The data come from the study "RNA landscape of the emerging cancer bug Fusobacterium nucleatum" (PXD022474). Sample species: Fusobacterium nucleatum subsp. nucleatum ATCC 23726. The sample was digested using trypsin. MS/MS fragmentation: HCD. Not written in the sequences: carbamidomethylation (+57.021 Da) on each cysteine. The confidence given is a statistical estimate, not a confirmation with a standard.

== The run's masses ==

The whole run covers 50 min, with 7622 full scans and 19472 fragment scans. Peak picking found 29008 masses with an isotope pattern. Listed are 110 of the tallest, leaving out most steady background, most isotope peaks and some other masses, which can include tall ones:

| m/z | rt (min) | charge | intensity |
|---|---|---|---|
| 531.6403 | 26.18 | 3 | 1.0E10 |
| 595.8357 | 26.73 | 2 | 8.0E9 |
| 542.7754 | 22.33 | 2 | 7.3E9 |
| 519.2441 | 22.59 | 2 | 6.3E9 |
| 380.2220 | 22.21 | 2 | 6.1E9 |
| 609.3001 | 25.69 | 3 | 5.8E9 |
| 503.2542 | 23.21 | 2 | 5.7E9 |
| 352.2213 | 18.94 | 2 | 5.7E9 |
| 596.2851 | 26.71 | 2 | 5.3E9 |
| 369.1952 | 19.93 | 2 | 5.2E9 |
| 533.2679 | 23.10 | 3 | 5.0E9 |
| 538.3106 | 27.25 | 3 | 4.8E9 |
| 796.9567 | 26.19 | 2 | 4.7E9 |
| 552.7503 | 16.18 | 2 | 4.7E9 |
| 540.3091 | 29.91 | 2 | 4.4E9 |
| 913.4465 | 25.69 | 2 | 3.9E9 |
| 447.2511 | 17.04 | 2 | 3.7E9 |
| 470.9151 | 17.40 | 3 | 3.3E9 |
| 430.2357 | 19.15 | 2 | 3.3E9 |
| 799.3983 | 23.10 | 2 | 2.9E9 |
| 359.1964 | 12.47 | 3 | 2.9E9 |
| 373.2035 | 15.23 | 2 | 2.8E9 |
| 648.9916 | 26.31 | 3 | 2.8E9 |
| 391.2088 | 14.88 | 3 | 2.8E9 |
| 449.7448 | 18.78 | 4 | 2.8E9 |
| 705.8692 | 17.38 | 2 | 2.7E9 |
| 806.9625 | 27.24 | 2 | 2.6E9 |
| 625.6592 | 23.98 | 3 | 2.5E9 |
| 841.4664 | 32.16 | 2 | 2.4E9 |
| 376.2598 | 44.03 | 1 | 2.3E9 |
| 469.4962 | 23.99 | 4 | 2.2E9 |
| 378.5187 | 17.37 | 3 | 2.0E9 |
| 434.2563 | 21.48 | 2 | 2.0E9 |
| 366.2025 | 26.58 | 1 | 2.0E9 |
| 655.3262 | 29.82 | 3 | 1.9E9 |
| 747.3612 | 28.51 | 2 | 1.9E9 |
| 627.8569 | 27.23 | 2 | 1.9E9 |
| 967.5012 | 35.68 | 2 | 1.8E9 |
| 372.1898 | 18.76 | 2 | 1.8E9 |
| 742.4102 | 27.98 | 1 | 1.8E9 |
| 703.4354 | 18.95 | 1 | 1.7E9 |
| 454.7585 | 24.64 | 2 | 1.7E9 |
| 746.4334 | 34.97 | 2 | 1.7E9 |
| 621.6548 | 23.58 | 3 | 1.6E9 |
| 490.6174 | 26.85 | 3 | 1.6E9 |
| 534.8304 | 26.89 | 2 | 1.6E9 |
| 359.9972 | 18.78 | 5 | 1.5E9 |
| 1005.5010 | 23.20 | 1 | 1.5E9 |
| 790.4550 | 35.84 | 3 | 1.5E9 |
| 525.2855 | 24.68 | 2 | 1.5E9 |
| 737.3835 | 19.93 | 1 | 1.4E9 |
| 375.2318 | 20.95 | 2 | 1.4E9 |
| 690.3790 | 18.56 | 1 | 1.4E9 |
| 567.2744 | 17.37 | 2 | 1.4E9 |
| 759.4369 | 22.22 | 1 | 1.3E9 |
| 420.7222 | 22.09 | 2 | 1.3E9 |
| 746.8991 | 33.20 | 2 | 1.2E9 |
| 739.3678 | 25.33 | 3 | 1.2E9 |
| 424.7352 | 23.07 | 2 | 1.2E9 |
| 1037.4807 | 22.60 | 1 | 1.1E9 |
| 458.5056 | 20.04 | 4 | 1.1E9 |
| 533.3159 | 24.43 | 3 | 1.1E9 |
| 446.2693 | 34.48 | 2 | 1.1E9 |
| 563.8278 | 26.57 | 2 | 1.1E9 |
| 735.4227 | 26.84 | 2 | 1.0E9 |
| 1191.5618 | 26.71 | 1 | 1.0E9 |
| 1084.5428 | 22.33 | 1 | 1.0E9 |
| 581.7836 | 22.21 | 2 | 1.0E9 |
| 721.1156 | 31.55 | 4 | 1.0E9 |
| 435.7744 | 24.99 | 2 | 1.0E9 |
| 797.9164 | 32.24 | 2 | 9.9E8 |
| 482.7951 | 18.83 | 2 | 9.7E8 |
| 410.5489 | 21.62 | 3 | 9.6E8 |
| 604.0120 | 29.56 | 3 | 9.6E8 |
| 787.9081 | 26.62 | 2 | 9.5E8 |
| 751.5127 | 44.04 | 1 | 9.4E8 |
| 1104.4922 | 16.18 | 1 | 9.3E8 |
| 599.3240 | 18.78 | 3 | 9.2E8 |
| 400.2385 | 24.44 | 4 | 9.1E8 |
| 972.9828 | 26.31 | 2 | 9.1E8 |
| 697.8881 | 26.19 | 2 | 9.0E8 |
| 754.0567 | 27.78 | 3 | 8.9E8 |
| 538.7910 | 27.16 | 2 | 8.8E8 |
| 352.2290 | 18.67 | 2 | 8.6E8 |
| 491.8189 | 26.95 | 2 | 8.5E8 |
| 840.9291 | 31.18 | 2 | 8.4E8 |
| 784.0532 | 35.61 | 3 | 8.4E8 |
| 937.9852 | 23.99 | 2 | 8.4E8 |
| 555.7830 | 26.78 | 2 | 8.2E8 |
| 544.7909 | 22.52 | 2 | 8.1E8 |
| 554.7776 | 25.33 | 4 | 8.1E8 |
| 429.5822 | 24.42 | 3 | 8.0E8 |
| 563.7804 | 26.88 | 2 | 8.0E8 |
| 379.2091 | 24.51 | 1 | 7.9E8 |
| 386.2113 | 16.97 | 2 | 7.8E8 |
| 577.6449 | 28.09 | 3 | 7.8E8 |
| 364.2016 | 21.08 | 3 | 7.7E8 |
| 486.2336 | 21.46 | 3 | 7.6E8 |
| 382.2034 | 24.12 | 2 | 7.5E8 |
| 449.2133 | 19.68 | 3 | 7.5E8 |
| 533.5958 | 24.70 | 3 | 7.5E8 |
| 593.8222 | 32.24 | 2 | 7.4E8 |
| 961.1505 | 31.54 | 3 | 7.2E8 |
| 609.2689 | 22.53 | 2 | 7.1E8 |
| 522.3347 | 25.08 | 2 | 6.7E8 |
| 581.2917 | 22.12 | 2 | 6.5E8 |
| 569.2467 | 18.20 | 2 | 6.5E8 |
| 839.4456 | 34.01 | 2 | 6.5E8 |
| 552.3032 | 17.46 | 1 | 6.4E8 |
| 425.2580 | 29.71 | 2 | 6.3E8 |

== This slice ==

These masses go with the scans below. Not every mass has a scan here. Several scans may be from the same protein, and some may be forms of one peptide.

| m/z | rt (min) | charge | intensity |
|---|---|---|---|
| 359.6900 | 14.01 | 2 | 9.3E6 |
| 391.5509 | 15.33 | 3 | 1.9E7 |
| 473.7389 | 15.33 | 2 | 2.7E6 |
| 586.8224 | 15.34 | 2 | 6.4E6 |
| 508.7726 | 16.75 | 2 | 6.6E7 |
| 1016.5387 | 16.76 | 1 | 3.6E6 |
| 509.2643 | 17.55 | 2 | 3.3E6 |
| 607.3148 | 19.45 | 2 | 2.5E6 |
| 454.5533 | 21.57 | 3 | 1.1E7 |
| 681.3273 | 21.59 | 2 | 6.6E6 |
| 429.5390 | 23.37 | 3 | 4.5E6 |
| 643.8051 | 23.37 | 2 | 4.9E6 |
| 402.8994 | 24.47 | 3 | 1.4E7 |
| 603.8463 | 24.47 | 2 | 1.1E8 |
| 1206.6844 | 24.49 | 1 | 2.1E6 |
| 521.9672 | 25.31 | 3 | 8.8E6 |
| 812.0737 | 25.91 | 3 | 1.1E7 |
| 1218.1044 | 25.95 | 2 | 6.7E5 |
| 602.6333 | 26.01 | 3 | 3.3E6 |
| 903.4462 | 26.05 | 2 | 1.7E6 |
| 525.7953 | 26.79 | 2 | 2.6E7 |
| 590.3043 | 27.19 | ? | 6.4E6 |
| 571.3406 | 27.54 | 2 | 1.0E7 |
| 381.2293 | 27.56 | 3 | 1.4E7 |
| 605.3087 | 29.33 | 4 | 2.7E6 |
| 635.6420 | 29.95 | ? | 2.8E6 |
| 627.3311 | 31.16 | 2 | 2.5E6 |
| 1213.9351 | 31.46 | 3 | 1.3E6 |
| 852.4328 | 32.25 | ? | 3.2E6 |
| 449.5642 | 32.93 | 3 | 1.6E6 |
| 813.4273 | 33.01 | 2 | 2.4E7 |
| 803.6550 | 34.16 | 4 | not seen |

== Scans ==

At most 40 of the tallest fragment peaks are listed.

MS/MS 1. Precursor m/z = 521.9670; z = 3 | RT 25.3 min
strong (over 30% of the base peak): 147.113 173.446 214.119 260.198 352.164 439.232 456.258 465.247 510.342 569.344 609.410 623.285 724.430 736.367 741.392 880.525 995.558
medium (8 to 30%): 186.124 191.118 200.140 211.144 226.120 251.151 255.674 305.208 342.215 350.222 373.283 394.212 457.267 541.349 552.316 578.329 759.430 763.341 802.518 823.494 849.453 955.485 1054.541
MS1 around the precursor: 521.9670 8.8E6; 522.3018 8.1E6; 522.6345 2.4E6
Peak assignments:
mz,ion
147.113,y1
186.124,NV-CO internal
214.119,NV internal
226.120,b2-NH3
251.151,HI internal
255.674,y4^2+
260.198,y2
305.208,y5^2+
342.215,b3
350.222,VHI internal
352.164,DVH internal
373.283,y3
439.232,b4-NH3
456.258,b4
465.247,DVHI internal
510.342,y4
541.349,a5
552.316,b5-NH3
569.344,b5
609.410,y5
724.430,y6
741.392,b7
823.494,y7
880.525,y8
955.485,b9
995.558,y9
1054.541,b10
Match: KNVNIDGVDVHILK, probability 0.99

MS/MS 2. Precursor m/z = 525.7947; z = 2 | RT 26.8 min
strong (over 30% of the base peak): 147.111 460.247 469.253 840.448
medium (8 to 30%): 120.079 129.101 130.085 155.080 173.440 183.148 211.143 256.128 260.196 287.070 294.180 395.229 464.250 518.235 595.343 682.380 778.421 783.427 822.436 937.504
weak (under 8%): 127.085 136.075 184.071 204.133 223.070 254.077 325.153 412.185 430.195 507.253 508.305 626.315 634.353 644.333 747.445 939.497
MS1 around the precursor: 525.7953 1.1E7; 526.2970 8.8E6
Peak assignments:
mz,ion
120.079,immonium F
127.085,PG-CO internal
129.101,y1-H2O
130.085,y1-NH3
147.111,y1
155.080,PG internal
183.148,a2
211.143,b2
256.128,PGT internal
294.180,y2
395.229,y3
430.195,PGTSS internal
460.247,y9-H2O^2+
469.253,y9^2+
508.305,y4
595.343,y5
682.380,y6
783.427,y7
822.436,y8-H2O
840.448,y8
937.504,y9
Match: LPGTSSITFK, probability 0.99

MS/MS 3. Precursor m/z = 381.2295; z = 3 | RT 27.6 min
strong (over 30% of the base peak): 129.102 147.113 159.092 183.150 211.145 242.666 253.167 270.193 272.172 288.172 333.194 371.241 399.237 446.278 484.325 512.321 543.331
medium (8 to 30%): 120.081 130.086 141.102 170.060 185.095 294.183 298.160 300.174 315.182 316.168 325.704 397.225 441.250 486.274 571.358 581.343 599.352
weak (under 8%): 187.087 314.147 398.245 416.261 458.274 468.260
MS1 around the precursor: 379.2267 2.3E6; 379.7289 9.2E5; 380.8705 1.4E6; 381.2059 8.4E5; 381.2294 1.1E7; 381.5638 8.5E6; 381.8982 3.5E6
Peak assignments:
mz,ion
129.102,y1-H2O
130.086,y1-NH3
147.113,y1
159.092,immonium W
183.150,PL-CO internal
185.095,SP internal
211.145,PL internal
253.167,b2-NH3
270.193,b2
272.172,y4^2+
300.174,LW internal
315.182,y2-H2O
316.168,y2-NH3
333.194,y2
371.241,a3
397.225,PLW internal
399.237,b3
446.278,y3
484.325,a4
512.321,b4
543.331,y4
571.358,a5
581.343,b5-H2O
599.352,b5
Match: LRELSPLWK, probability 0.99

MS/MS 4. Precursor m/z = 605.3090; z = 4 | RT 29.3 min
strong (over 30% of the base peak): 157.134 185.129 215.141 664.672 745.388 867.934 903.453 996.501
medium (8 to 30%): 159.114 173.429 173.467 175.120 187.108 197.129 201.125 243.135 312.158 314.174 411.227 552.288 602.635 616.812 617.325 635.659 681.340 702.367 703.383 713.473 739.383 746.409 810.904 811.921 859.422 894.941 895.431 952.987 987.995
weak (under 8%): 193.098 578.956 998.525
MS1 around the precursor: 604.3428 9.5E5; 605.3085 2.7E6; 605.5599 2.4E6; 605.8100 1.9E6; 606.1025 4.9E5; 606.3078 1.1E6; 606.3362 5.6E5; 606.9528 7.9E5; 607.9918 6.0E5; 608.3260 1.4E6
Peak assignments:
mz,ion
157.134,a2
175.120,y1
185.129,b2
201.125,IS internal
215.141,TL internal
314.174,b3
552.288,y8^2+
578.956,y13^3+
602.635,y14^3+
616.812,y9^2+
635.659,y15^3+
664.672,y16^3+
681.340,y10^2+
702.367,y17^3+
745.388,y11^2+
810.904,y12^2+
859.422,y13-NH3^2+
867.934,y13^2+
894.941,y14-NH3^2+
903.453,y14^2+
952.987,y15^2+
987.995,y16-NH3^2+
996.501,y16^2+
Match: ALEISVANMKEEWNREETLR, probability 0.99

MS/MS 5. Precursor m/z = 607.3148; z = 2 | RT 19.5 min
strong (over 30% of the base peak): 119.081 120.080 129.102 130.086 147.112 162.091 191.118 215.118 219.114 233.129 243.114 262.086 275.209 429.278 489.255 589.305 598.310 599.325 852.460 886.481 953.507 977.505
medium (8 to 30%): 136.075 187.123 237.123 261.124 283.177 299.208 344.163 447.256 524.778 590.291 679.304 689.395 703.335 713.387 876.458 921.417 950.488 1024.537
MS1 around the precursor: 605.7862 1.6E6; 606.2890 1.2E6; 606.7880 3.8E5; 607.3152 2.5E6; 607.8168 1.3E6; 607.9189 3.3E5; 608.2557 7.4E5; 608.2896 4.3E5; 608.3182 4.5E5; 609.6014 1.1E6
Peak assignments: none
Match: none found

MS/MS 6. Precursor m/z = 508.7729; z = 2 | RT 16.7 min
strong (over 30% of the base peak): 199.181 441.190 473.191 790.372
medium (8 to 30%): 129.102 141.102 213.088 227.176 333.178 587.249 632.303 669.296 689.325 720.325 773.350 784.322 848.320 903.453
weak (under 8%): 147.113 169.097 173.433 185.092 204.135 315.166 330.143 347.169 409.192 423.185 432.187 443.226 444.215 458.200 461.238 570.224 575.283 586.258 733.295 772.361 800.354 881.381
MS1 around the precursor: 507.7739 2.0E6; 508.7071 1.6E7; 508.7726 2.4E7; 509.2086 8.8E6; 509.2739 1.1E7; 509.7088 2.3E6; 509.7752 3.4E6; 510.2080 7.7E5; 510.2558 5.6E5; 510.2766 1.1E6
Peak assignments:
mz,ion
129.102,y1-H2O
147.113,y1
199.181,a2
204.135,y2
227.176,b2
315.166,y3-H2O
330.143,TGGN internal
333.178,y3
443.226,y4-H2O
444.215,y4-NH3
461.238,y4
575.283,y5
632.303,y6
689.325,y7
772.361,y8-H2O
773.350,y8-NH3
790.372,y8
903.453,y9
Match: IITGGNQEGK, probability 0.99

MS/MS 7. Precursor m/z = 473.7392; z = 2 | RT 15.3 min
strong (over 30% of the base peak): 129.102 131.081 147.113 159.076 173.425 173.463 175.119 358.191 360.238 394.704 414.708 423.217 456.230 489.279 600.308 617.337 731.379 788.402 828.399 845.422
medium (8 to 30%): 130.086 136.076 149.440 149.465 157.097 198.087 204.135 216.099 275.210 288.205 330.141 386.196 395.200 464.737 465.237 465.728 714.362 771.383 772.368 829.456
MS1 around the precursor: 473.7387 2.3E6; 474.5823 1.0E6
Peak assignments:
mz,ion
131.081,a2
159.076,b2
175.119,y1
198.087,b3-H2O
216.099,b3
330.141,b4
360.238,y3
394.704,y7^2+
423.217,y8^2+
464.737,p-H2O^2+
489.279,y4
600.308,y5-NH3
617.337,y5
731.379,y6
771.383,y7-NH3
788.402,y7
828.399,y8-NH3
845.422,y8
Match: TGGNQEGKR, probability 0.99

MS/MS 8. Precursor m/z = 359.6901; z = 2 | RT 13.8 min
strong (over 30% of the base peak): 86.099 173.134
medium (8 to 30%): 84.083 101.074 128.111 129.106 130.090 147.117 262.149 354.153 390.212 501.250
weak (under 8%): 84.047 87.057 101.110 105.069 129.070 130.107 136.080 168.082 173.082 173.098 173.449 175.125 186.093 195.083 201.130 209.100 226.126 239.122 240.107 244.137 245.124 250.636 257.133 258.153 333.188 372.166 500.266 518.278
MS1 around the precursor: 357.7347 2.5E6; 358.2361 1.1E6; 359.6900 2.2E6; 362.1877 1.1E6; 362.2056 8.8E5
Peak assignments: none
Match: no peptide assigned

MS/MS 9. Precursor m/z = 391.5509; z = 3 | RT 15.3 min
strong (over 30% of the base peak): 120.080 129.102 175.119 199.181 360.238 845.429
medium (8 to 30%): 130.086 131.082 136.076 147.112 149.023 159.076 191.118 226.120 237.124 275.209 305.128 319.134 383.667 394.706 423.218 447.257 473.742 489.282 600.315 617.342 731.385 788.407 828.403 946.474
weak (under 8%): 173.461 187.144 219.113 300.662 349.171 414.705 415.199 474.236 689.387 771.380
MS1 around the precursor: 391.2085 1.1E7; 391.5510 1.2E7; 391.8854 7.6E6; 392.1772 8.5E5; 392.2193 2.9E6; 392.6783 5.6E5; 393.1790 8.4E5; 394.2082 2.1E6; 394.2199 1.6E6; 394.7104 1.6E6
Against scan 6, the neutral mass is about 156.10 Da heavier. Moved by the same mass: that scan's y2 to 360.238 (y3 here), y3 to 489.282 (y4 here), y4 to 617.342 (y5 here), y5 to 731.385 (y6 here), y6 to 788.407 (y7 here).
Peak assignments:
mz,ion
131.082,TG-CO internal
159.076,TG internal
175.119,y1
199.181,a2
300.662,y5-NH3^2+
360.238,y3
394.706,y7^2+
414.705,y8-NH3^2+
423.218,y8^2+
473.742,y9^2+
489.282,y4
600.315,y5-NH3
617.342,y5
731.385,y6
771.380,y7-NH3
788.407,y7
828.403,y8-NH3
845.429,y8
946.474,y9
Match: IITGGNQEGKR, probability 0.99

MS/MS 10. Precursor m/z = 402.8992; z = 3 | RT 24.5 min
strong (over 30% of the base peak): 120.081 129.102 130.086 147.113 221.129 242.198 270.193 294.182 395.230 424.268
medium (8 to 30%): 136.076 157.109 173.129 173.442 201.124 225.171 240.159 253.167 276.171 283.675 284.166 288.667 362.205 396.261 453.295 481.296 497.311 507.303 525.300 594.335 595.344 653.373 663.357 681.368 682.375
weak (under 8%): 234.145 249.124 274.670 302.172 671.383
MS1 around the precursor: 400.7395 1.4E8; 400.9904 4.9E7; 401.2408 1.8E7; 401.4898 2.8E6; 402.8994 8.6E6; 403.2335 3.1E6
Compared with scan 2, this peptide measures about 156.10 Da heavier. Shared peaks include scan 2's y1, y2, y3, y5 and y6.
Peak assignments:
mz,ion
120.081,immonium F
129.102,y1-H2O
130.086,y1-NH3
147.113,y1
173.129,SI-CO internal
201.124,SI internal
221.129,TF-CO internal
242.198,a2
249.124,TF internal
253.167,b2-NH3
270.193,b2
276.171,y2-H2O
294.182,y2
302.172,SIT internal
395.230,y3
424.268,b4
507.303,b5-H2O
594.335,b6-H2O
595.344,y5
681.368,b7-H2O
682.375,y6
Match: RLPGTSSITFK, probability 0.99

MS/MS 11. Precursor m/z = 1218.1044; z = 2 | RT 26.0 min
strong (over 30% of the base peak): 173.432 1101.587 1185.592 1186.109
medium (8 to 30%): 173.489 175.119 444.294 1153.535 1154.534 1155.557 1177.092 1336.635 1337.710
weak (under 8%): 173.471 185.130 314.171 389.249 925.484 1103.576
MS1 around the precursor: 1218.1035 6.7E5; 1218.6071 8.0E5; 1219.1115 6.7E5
Peak assignments:
mz,ion
175.119,y1
185.130,b2
314.171,b3
389.249,y3
1103.576,y8
1185.592,b11-NH3
Match: ALEISVANM[+15.9949]KEEWNREETLR at M+1, probability 0.55; alternatively ALEISVANMKEEW[+15.9949]NREETLR at M+1, probability 0.15
These differ only in where the modification sits.

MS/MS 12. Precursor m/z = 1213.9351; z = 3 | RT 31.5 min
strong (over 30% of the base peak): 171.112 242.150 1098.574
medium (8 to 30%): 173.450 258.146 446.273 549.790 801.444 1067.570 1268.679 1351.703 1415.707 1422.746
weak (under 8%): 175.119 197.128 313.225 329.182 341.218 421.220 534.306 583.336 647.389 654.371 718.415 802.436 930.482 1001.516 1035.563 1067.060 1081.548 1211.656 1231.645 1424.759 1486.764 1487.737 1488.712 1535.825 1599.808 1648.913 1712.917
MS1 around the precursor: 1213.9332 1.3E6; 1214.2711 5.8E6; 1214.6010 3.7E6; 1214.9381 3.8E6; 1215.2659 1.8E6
Peak assignments:
mz,ion
171.112,b2
175.119,y1
242.150,b3
258.146,AVS internal
313.225,a4
329.182,SLQ internal
341.218,b4
421.220,PSHV internal
446.273,y4
534.306,PSHVL internal
549.790,y10^2+
583.336,y5
647.389,PSHVLL internal
654.371,y6
801.444,y7
930.482,y8
1001.516,y9
1067.060,y20^2+
1067.570,y20^2+ isotope
1081.548,y10-NH3
1098.574,y10
1211.656,y11
1268.679,y12
1415.707,y13
1422.746,y14-CH4SO
1486.764,y14
1535.825,y15-CH4SO
1599.808,y15
1648.913,y16-CH4SO
1712.917,y16
Match: GIAVSSGSACSSDSLQPSHVLLAM[+15.9949]GIPAEFAHGTLR, probability 0.99

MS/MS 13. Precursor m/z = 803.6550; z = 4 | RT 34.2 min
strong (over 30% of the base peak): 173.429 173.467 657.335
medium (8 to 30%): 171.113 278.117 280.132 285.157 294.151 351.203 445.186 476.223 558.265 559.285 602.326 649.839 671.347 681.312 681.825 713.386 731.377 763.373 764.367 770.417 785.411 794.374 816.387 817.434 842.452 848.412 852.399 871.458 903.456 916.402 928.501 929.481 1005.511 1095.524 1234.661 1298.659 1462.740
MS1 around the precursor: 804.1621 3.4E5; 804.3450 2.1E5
Peak assignments: none
Match: no confident match

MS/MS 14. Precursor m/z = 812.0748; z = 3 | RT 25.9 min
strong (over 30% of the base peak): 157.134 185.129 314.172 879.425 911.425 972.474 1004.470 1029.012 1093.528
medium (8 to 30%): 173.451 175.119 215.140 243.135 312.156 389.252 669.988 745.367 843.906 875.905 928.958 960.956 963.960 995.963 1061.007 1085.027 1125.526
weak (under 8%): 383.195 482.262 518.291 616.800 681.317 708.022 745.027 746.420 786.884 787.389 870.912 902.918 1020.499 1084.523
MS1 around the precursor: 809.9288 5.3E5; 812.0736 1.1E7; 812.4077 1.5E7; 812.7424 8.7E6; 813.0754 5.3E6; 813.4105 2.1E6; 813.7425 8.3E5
Relative to scan 4, the neutral mass is about 16.00 Da heavier. Shared peaks include scan 4's b2, b3, y1 and y9^2+.
Peak assignments:
mz,ion
157.134,a2
175.119,y1
185.129,b2
314.172,b3
389.252,y3
518.291,y4
616.800,y9^2+
681.317,y10^2+
745.367,y11^2+
843.906,y13-CH4SO^2+
875.905,y13^2+
879.425,y14-CH4SO^2+
902.918,y14-NH3^2+
911.425,y14^2+
928.958,y15-CH4SO^2+
960.956,y15^2+
972.474,y16-CH4SO^2+
995.963,y16-NH3^2+
1004.470,y16^2+
1029.012,y17-CH4SO^2+
1061.007,y17^2+
1125.526,y18^2+
Match: ALEISVANM[+15.9949]KEEWNREETLR, probability 0.99

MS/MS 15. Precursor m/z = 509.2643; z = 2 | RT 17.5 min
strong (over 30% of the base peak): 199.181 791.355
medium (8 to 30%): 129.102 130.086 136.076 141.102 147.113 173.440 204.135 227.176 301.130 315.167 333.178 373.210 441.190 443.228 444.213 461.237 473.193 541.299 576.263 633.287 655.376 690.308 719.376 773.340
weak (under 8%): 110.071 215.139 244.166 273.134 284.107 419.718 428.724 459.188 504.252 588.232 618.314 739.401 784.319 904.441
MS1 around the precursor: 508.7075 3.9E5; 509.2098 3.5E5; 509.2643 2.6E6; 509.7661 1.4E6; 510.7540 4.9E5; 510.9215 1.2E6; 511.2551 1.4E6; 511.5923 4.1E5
Relative to scan 6, the neutral mass is about 0.98 Da heavier. Shared peaks include scan 6's b2, y1, y2, y3 and y4. Moved by the same mass: that scan's y5 to 576.263, y6 to 633.287, y7 to 690.308, y8 to 791.355, y9 to 904.441.
Peak assignments:
mz,ion
129.102,y1-H2O
130.086,y1-NH3
147.113,y1
199.181,a2
204.135,y2
215.139,IT internal
227.176,b2
315.167,y3-H2O
333.178,y3
443.228,y4-H2O
444.213,y4-NH3
461.237,y4
576.263,y5
633.287,y6
690.308,y7
773.340,y8-H2O
791.355,y8
904.441,y9
Match: IITGGN[+0.9840]QEGK, probability 0.99

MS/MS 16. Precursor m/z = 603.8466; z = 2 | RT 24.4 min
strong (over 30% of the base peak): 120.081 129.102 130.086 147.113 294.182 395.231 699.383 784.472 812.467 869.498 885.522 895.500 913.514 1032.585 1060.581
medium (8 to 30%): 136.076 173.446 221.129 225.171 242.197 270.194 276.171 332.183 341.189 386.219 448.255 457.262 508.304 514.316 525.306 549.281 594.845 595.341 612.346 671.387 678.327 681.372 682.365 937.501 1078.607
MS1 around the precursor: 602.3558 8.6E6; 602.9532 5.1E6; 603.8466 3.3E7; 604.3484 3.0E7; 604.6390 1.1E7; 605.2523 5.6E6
Same neutral mass as scan 10, in a different charge state and at about the same time. The peaks in common include scan 10's b2, y1, y2, y3, y5 and y6.
Peak assignments:
mz,ion
120.081,immonium F
129.102,y1-H2O
130.086,y1-NH3
147.113,y1
242.197,a2
270.194,b2
276.171,y2-H2O
294.182,y2
341.189,b7-H2O^2+
395.231,y3
448.255,b9-H2O^2+
457.262,b9^2+
508.304,y4
525.306,b5
594.845,p-H2O^2+
595.341,y5
612.346,b6
671.387,a7
681.372,b7-H2O
682.365,y6
699.383,b7
784.472,a8
812.467,b8
885.522,a9
895.500,b9-H2O
913.514,b9
937.501,y9
1032.585,y10-H2O
1060.581,b10
Match: RLPGTSSITFK, probability 0.99

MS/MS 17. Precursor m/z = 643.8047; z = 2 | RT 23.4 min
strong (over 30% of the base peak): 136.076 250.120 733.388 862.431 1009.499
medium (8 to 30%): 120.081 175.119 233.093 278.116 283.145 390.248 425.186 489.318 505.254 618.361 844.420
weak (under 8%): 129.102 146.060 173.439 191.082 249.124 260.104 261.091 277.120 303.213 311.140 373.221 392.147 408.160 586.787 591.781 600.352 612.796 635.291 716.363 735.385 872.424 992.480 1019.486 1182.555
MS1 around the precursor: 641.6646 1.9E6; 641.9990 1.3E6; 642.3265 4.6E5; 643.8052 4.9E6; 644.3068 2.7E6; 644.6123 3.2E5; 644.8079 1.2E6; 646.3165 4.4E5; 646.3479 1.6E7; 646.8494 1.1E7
Peak assignments:
mz,ion
120.081,immonium F
136.076,immonium Y
175.119,y1
249.124,FE-CO internal
250.120,a2
260.104,b2-H2O
261.091,b2-NH3
277.120,FE internal
278.116,b2
283.145,YF-CO internal
303.213,y2
311.140,YF internal
373.221,y3-NH3
390.248,y3
392.147,FED internal
408.160,b3-NH3
425.186,b3
489.318,y4
505.254,y8^2+
586.787,y9^2+
600.352,y5-H2O
618.361,y5
635.291,p-NH3^2+
716.363,y6-NH3
733.388,y6
844.420,y7-H2O
862.431,y7
992.480,y8-NH3
1009.499,y8
Match: NYFEDEVSKR, probability 0.99

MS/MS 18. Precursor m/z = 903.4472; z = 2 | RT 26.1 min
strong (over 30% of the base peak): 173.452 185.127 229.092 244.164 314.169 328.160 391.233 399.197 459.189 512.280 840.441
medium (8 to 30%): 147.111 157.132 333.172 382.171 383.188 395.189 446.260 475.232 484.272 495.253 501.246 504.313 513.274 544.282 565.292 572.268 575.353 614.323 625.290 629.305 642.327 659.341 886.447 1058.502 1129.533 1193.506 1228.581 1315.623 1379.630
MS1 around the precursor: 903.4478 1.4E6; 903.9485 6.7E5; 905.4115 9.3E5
Peak assignments:
mz,ion
157.132,a2
185.127,b2
314.169,b3
475.232,y3
1058.502,y8-CH4SO
1129.533,y9-CH4SO
1379.630,y11
Match: ALEISVANM[+15.9949]KEEWNR, probability 0.90

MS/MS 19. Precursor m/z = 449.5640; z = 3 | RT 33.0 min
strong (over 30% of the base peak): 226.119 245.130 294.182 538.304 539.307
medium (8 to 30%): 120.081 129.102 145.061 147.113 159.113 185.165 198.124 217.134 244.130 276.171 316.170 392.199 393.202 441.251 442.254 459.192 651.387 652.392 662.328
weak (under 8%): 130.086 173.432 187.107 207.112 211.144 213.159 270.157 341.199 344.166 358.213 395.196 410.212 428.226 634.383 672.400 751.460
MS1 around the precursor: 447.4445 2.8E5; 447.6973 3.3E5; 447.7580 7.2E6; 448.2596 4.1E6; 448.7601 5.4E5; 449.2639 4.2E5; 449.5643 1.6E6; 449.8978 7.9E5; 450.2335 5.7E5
Peak assignments:
mz,ion
120.081,immonium F
129.102,y1-H2O
130.086,y1-NH3
147.113,y1
316.170,a3
341.199,y3
344.166,b3
395.196,b4-CH4SO
410.212,y4-H2O
428.226,y4
459.192,b4
662.328,y6
Match: [+26.0157]-M[+15.9949]GIDLLSFSGHK, probability 0.70

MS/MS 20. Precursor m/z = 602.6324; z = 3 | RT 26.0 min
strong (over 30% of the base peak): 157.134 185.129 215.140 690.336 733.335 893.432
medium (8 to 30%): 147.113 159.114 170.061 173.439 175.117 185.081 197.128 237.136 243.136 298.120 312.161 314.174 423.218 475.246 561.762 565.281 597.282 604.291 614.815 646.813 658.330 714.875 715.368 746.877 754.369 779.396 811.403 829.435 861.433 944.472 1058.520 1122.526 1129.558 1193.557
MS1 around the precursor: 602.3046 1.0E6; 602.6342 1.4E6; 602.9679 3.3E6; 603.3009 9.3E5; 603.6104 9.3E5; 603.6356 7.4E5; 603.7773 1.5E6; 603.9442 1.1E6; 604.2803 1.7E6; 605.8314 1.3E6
Relative to scan 14, the neutral mass is about 628.33 Da lighter. Recurring here: that scan's b2, b3 and y1.
Peak assignments:
mz,ion
157.134,a2
175.117,y1
185.129,b2
215.140,LE-CO internal
243.136,LE internal
314.174,b3
475.246,y3
561.762,y8^2+
565.281,y9-CH4SO^2+
597.282,y9^2+
604.291,y4
614.815,y10-CH4SO^2+
646.813,y10^2+
658.330,y11-CH4SO^2+
690.336,y11^2+
714.875,y12-CH4SO^2+
733.335,y5
746.877,y12^2+
779.396,y13-CH4SO^2+
811.403,y13^2+
861.433,y6
944.472,y7-CH4SO
1058.520,y8-CH4SO
1122.526,y8
1129.558,y9-CH4SO
1193.557,y9
Match: ALEISVANM[+15.9949]KEEWNR, probability 0.99

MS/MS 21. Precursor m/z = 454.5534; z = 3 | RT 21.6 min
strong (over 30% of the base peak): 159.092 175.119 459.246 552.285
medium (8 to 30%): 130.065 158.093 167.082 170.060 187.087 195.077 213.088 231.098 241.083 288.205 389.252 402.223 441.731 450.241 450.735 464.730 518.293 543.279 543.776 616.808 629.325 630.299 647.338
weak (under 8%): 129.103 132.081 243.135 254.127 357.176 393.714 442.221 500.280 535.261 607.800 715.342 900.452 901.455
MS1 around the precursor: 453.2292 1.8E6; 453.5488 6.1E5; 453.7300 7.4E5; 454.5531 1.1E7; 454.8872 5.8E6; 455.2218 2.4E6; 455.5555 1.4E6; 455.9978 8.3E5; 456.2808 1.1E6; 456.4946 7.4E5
Relative to scan 4, this peptide measures about 1056.57 Da lighter. The peaks in common include scan 4's y1, y8^2+ and y9^2+.
Peak assignments:
mz,ion
158.093,y1-NH3
159.092,immonium W
175.119,y1
231.098,a2
241.083,b2-H2O
288.205,y2
389.252,y3
393.714,y6-NH3^2+
402.223,y6^2+
450.241,y7-H2O^2+
450.735,y7-NH3^2+
459.246,y7^2+
500.280,y4-H2O
518.293,y4
543.279,y8-H2O^2+
543.776,y8-NH3^2+
552.285,y8^2+
607.800,y9-H2O^2+
616.808,y9^2+
629.325,y5-H2O
647.338,y5
900.452,y7-NH3
Match: EEWNREETLR, probability 0.99

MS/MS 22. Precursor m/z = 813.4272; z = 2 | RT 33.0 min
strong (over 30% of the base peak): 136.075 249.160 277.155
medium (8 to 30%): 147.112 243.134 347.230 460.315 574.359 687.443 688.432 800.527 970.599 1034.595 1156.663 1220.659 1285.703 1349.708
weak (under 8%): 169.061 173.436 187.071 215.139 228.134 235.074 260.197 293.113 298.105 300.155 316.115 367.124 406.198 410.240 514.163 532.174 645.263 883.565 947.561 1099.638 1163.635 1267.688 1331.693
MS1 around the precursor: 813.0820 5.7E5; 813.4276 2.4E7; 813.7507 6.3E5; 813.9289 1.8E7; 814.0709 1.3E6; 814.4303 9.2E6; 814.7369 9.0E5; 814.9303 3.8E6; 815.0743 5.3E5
Peak assignments:
mz,ion
136.075,immonium Y
147.112,y1
169.061,EG-H2O internal
187.071,EG internal
215.139,LE-CO internal
228.134,LN internal
235.074,SM[+15.9949] internal
243.134,LE internal
249.160,a2
260.197,y2
277.155,b2
298.105,EGE-H2O internal
300.155,LEG internal
316.115,EGE internal
347.230,y3
406.198,b3
460.315,y4
574.359,y5
687.443,y6
800.527,y7
883.565,y8-CH4SO
947.561,y8
970.599,y9-CH4SO
1034.595,y9
1099.638,y10-CH4SO
1156.663,y11-CH4SO
1163.635,y10
1220.659,y11
1285.703,y12-CH4SO
1331.693,y12-H2O
1349.708,y12
Match: YLEGESM[+15.9949]LLNLSLK, probability 0.99

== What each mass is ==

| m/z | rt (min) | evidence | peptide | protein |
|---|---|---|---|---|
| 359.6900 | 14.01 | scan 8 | unassigned | - |
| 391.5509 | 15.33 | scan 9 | IITGGNQEGKR | nifS |
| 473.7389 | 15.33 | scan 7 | TGGNQEGKR | nifS |
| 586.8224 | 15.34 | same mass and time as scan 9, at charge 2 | IITGGNQEGKR | nifS |
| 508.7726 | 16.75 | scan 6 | IITGGNQEGK | nifS |
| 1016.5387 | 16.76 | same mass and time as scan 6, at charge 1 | IITGGNQEGK | nifS |
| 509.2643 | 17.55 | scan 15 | IITGGN[+0.9840]QEGK | nifS |
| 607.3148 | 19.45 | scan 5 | unassigned | - |
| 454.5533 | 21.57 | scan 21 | EEWNREETLR | nifS |
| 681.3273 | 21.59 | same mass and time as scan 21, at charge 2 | EEWNREETLR | nifS |
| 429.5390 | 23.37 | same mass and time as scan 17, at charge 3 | NYFEDEVSKR | nifS |
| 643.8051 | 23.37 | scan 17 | NYFEDEVSKR | nifS |
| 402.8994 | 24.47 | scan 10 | RLPGTSSITFK | nifS |
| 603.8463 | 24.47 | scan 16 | RLPGTSSITFK | nifS |
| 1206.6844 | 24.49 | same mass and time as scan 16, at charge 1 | RLPGTSSITFK | nifS |
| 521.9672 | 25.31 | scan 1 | KNVNIDGVDVHILK | Glycosyltransferase WbuB (A0A323TVI8) |
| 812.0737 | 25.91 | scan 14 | ALEISVANM[+15.9949]KEEWNREETLR | nifS |
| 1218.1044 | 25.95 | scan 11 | ALEISVANM[+15.9949]KEEWNREETLR at M+1 (uncertain) | nifS, if the peptide is right |
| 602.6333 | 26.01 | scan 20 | ALEISVANM[+15.9949]KEEWNR | nifS |
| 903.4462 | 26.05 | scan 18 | ALEISVANM[+15.9949]KEEWNR | nifS |
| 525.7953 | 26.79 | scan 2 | LPGTSSITFK | nifS |
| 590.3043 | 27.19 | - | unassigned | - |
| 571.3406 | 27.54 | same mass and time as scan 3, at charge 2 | LRELSPLWK | nifS |
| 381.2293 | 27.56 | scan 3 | LRELSPLWK | nifS |
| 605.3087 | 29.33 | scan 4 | ALEISVANMKEEWNREETLR | nifS |
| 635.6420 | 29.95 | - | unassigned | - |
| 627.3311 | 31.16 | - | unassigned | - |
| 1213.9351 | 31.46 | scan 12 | GIAVSSGSACSSDSLQPSHVLLAM[+15.9949]GIPAEFAHGTLR | nifS |
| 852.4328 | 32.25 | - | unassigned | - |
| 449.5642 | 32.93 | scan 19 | [+26.0157]-M[+15.9949]GIDLLSFSGHK (uncertain) | nifS, if the peptide is right |
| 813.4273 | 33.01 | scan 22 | YLEGESM[+15.9949]LLNLSLK | nifS |
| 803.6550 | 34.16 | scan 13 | unassigned | - |

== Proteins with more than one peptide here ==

- Scans 2, 3, 4, 6, 7, 9, 10, 12, 14, 15, 16, 17, 18, 20, 21 and 22: 12 peptides of Cysteine desulfurase (nifS, D5RE20). These scans cover residues 222-232, 248-277, 290-350 and 376-384 of its 397 residues. Scans 11 and 19 may belong here too.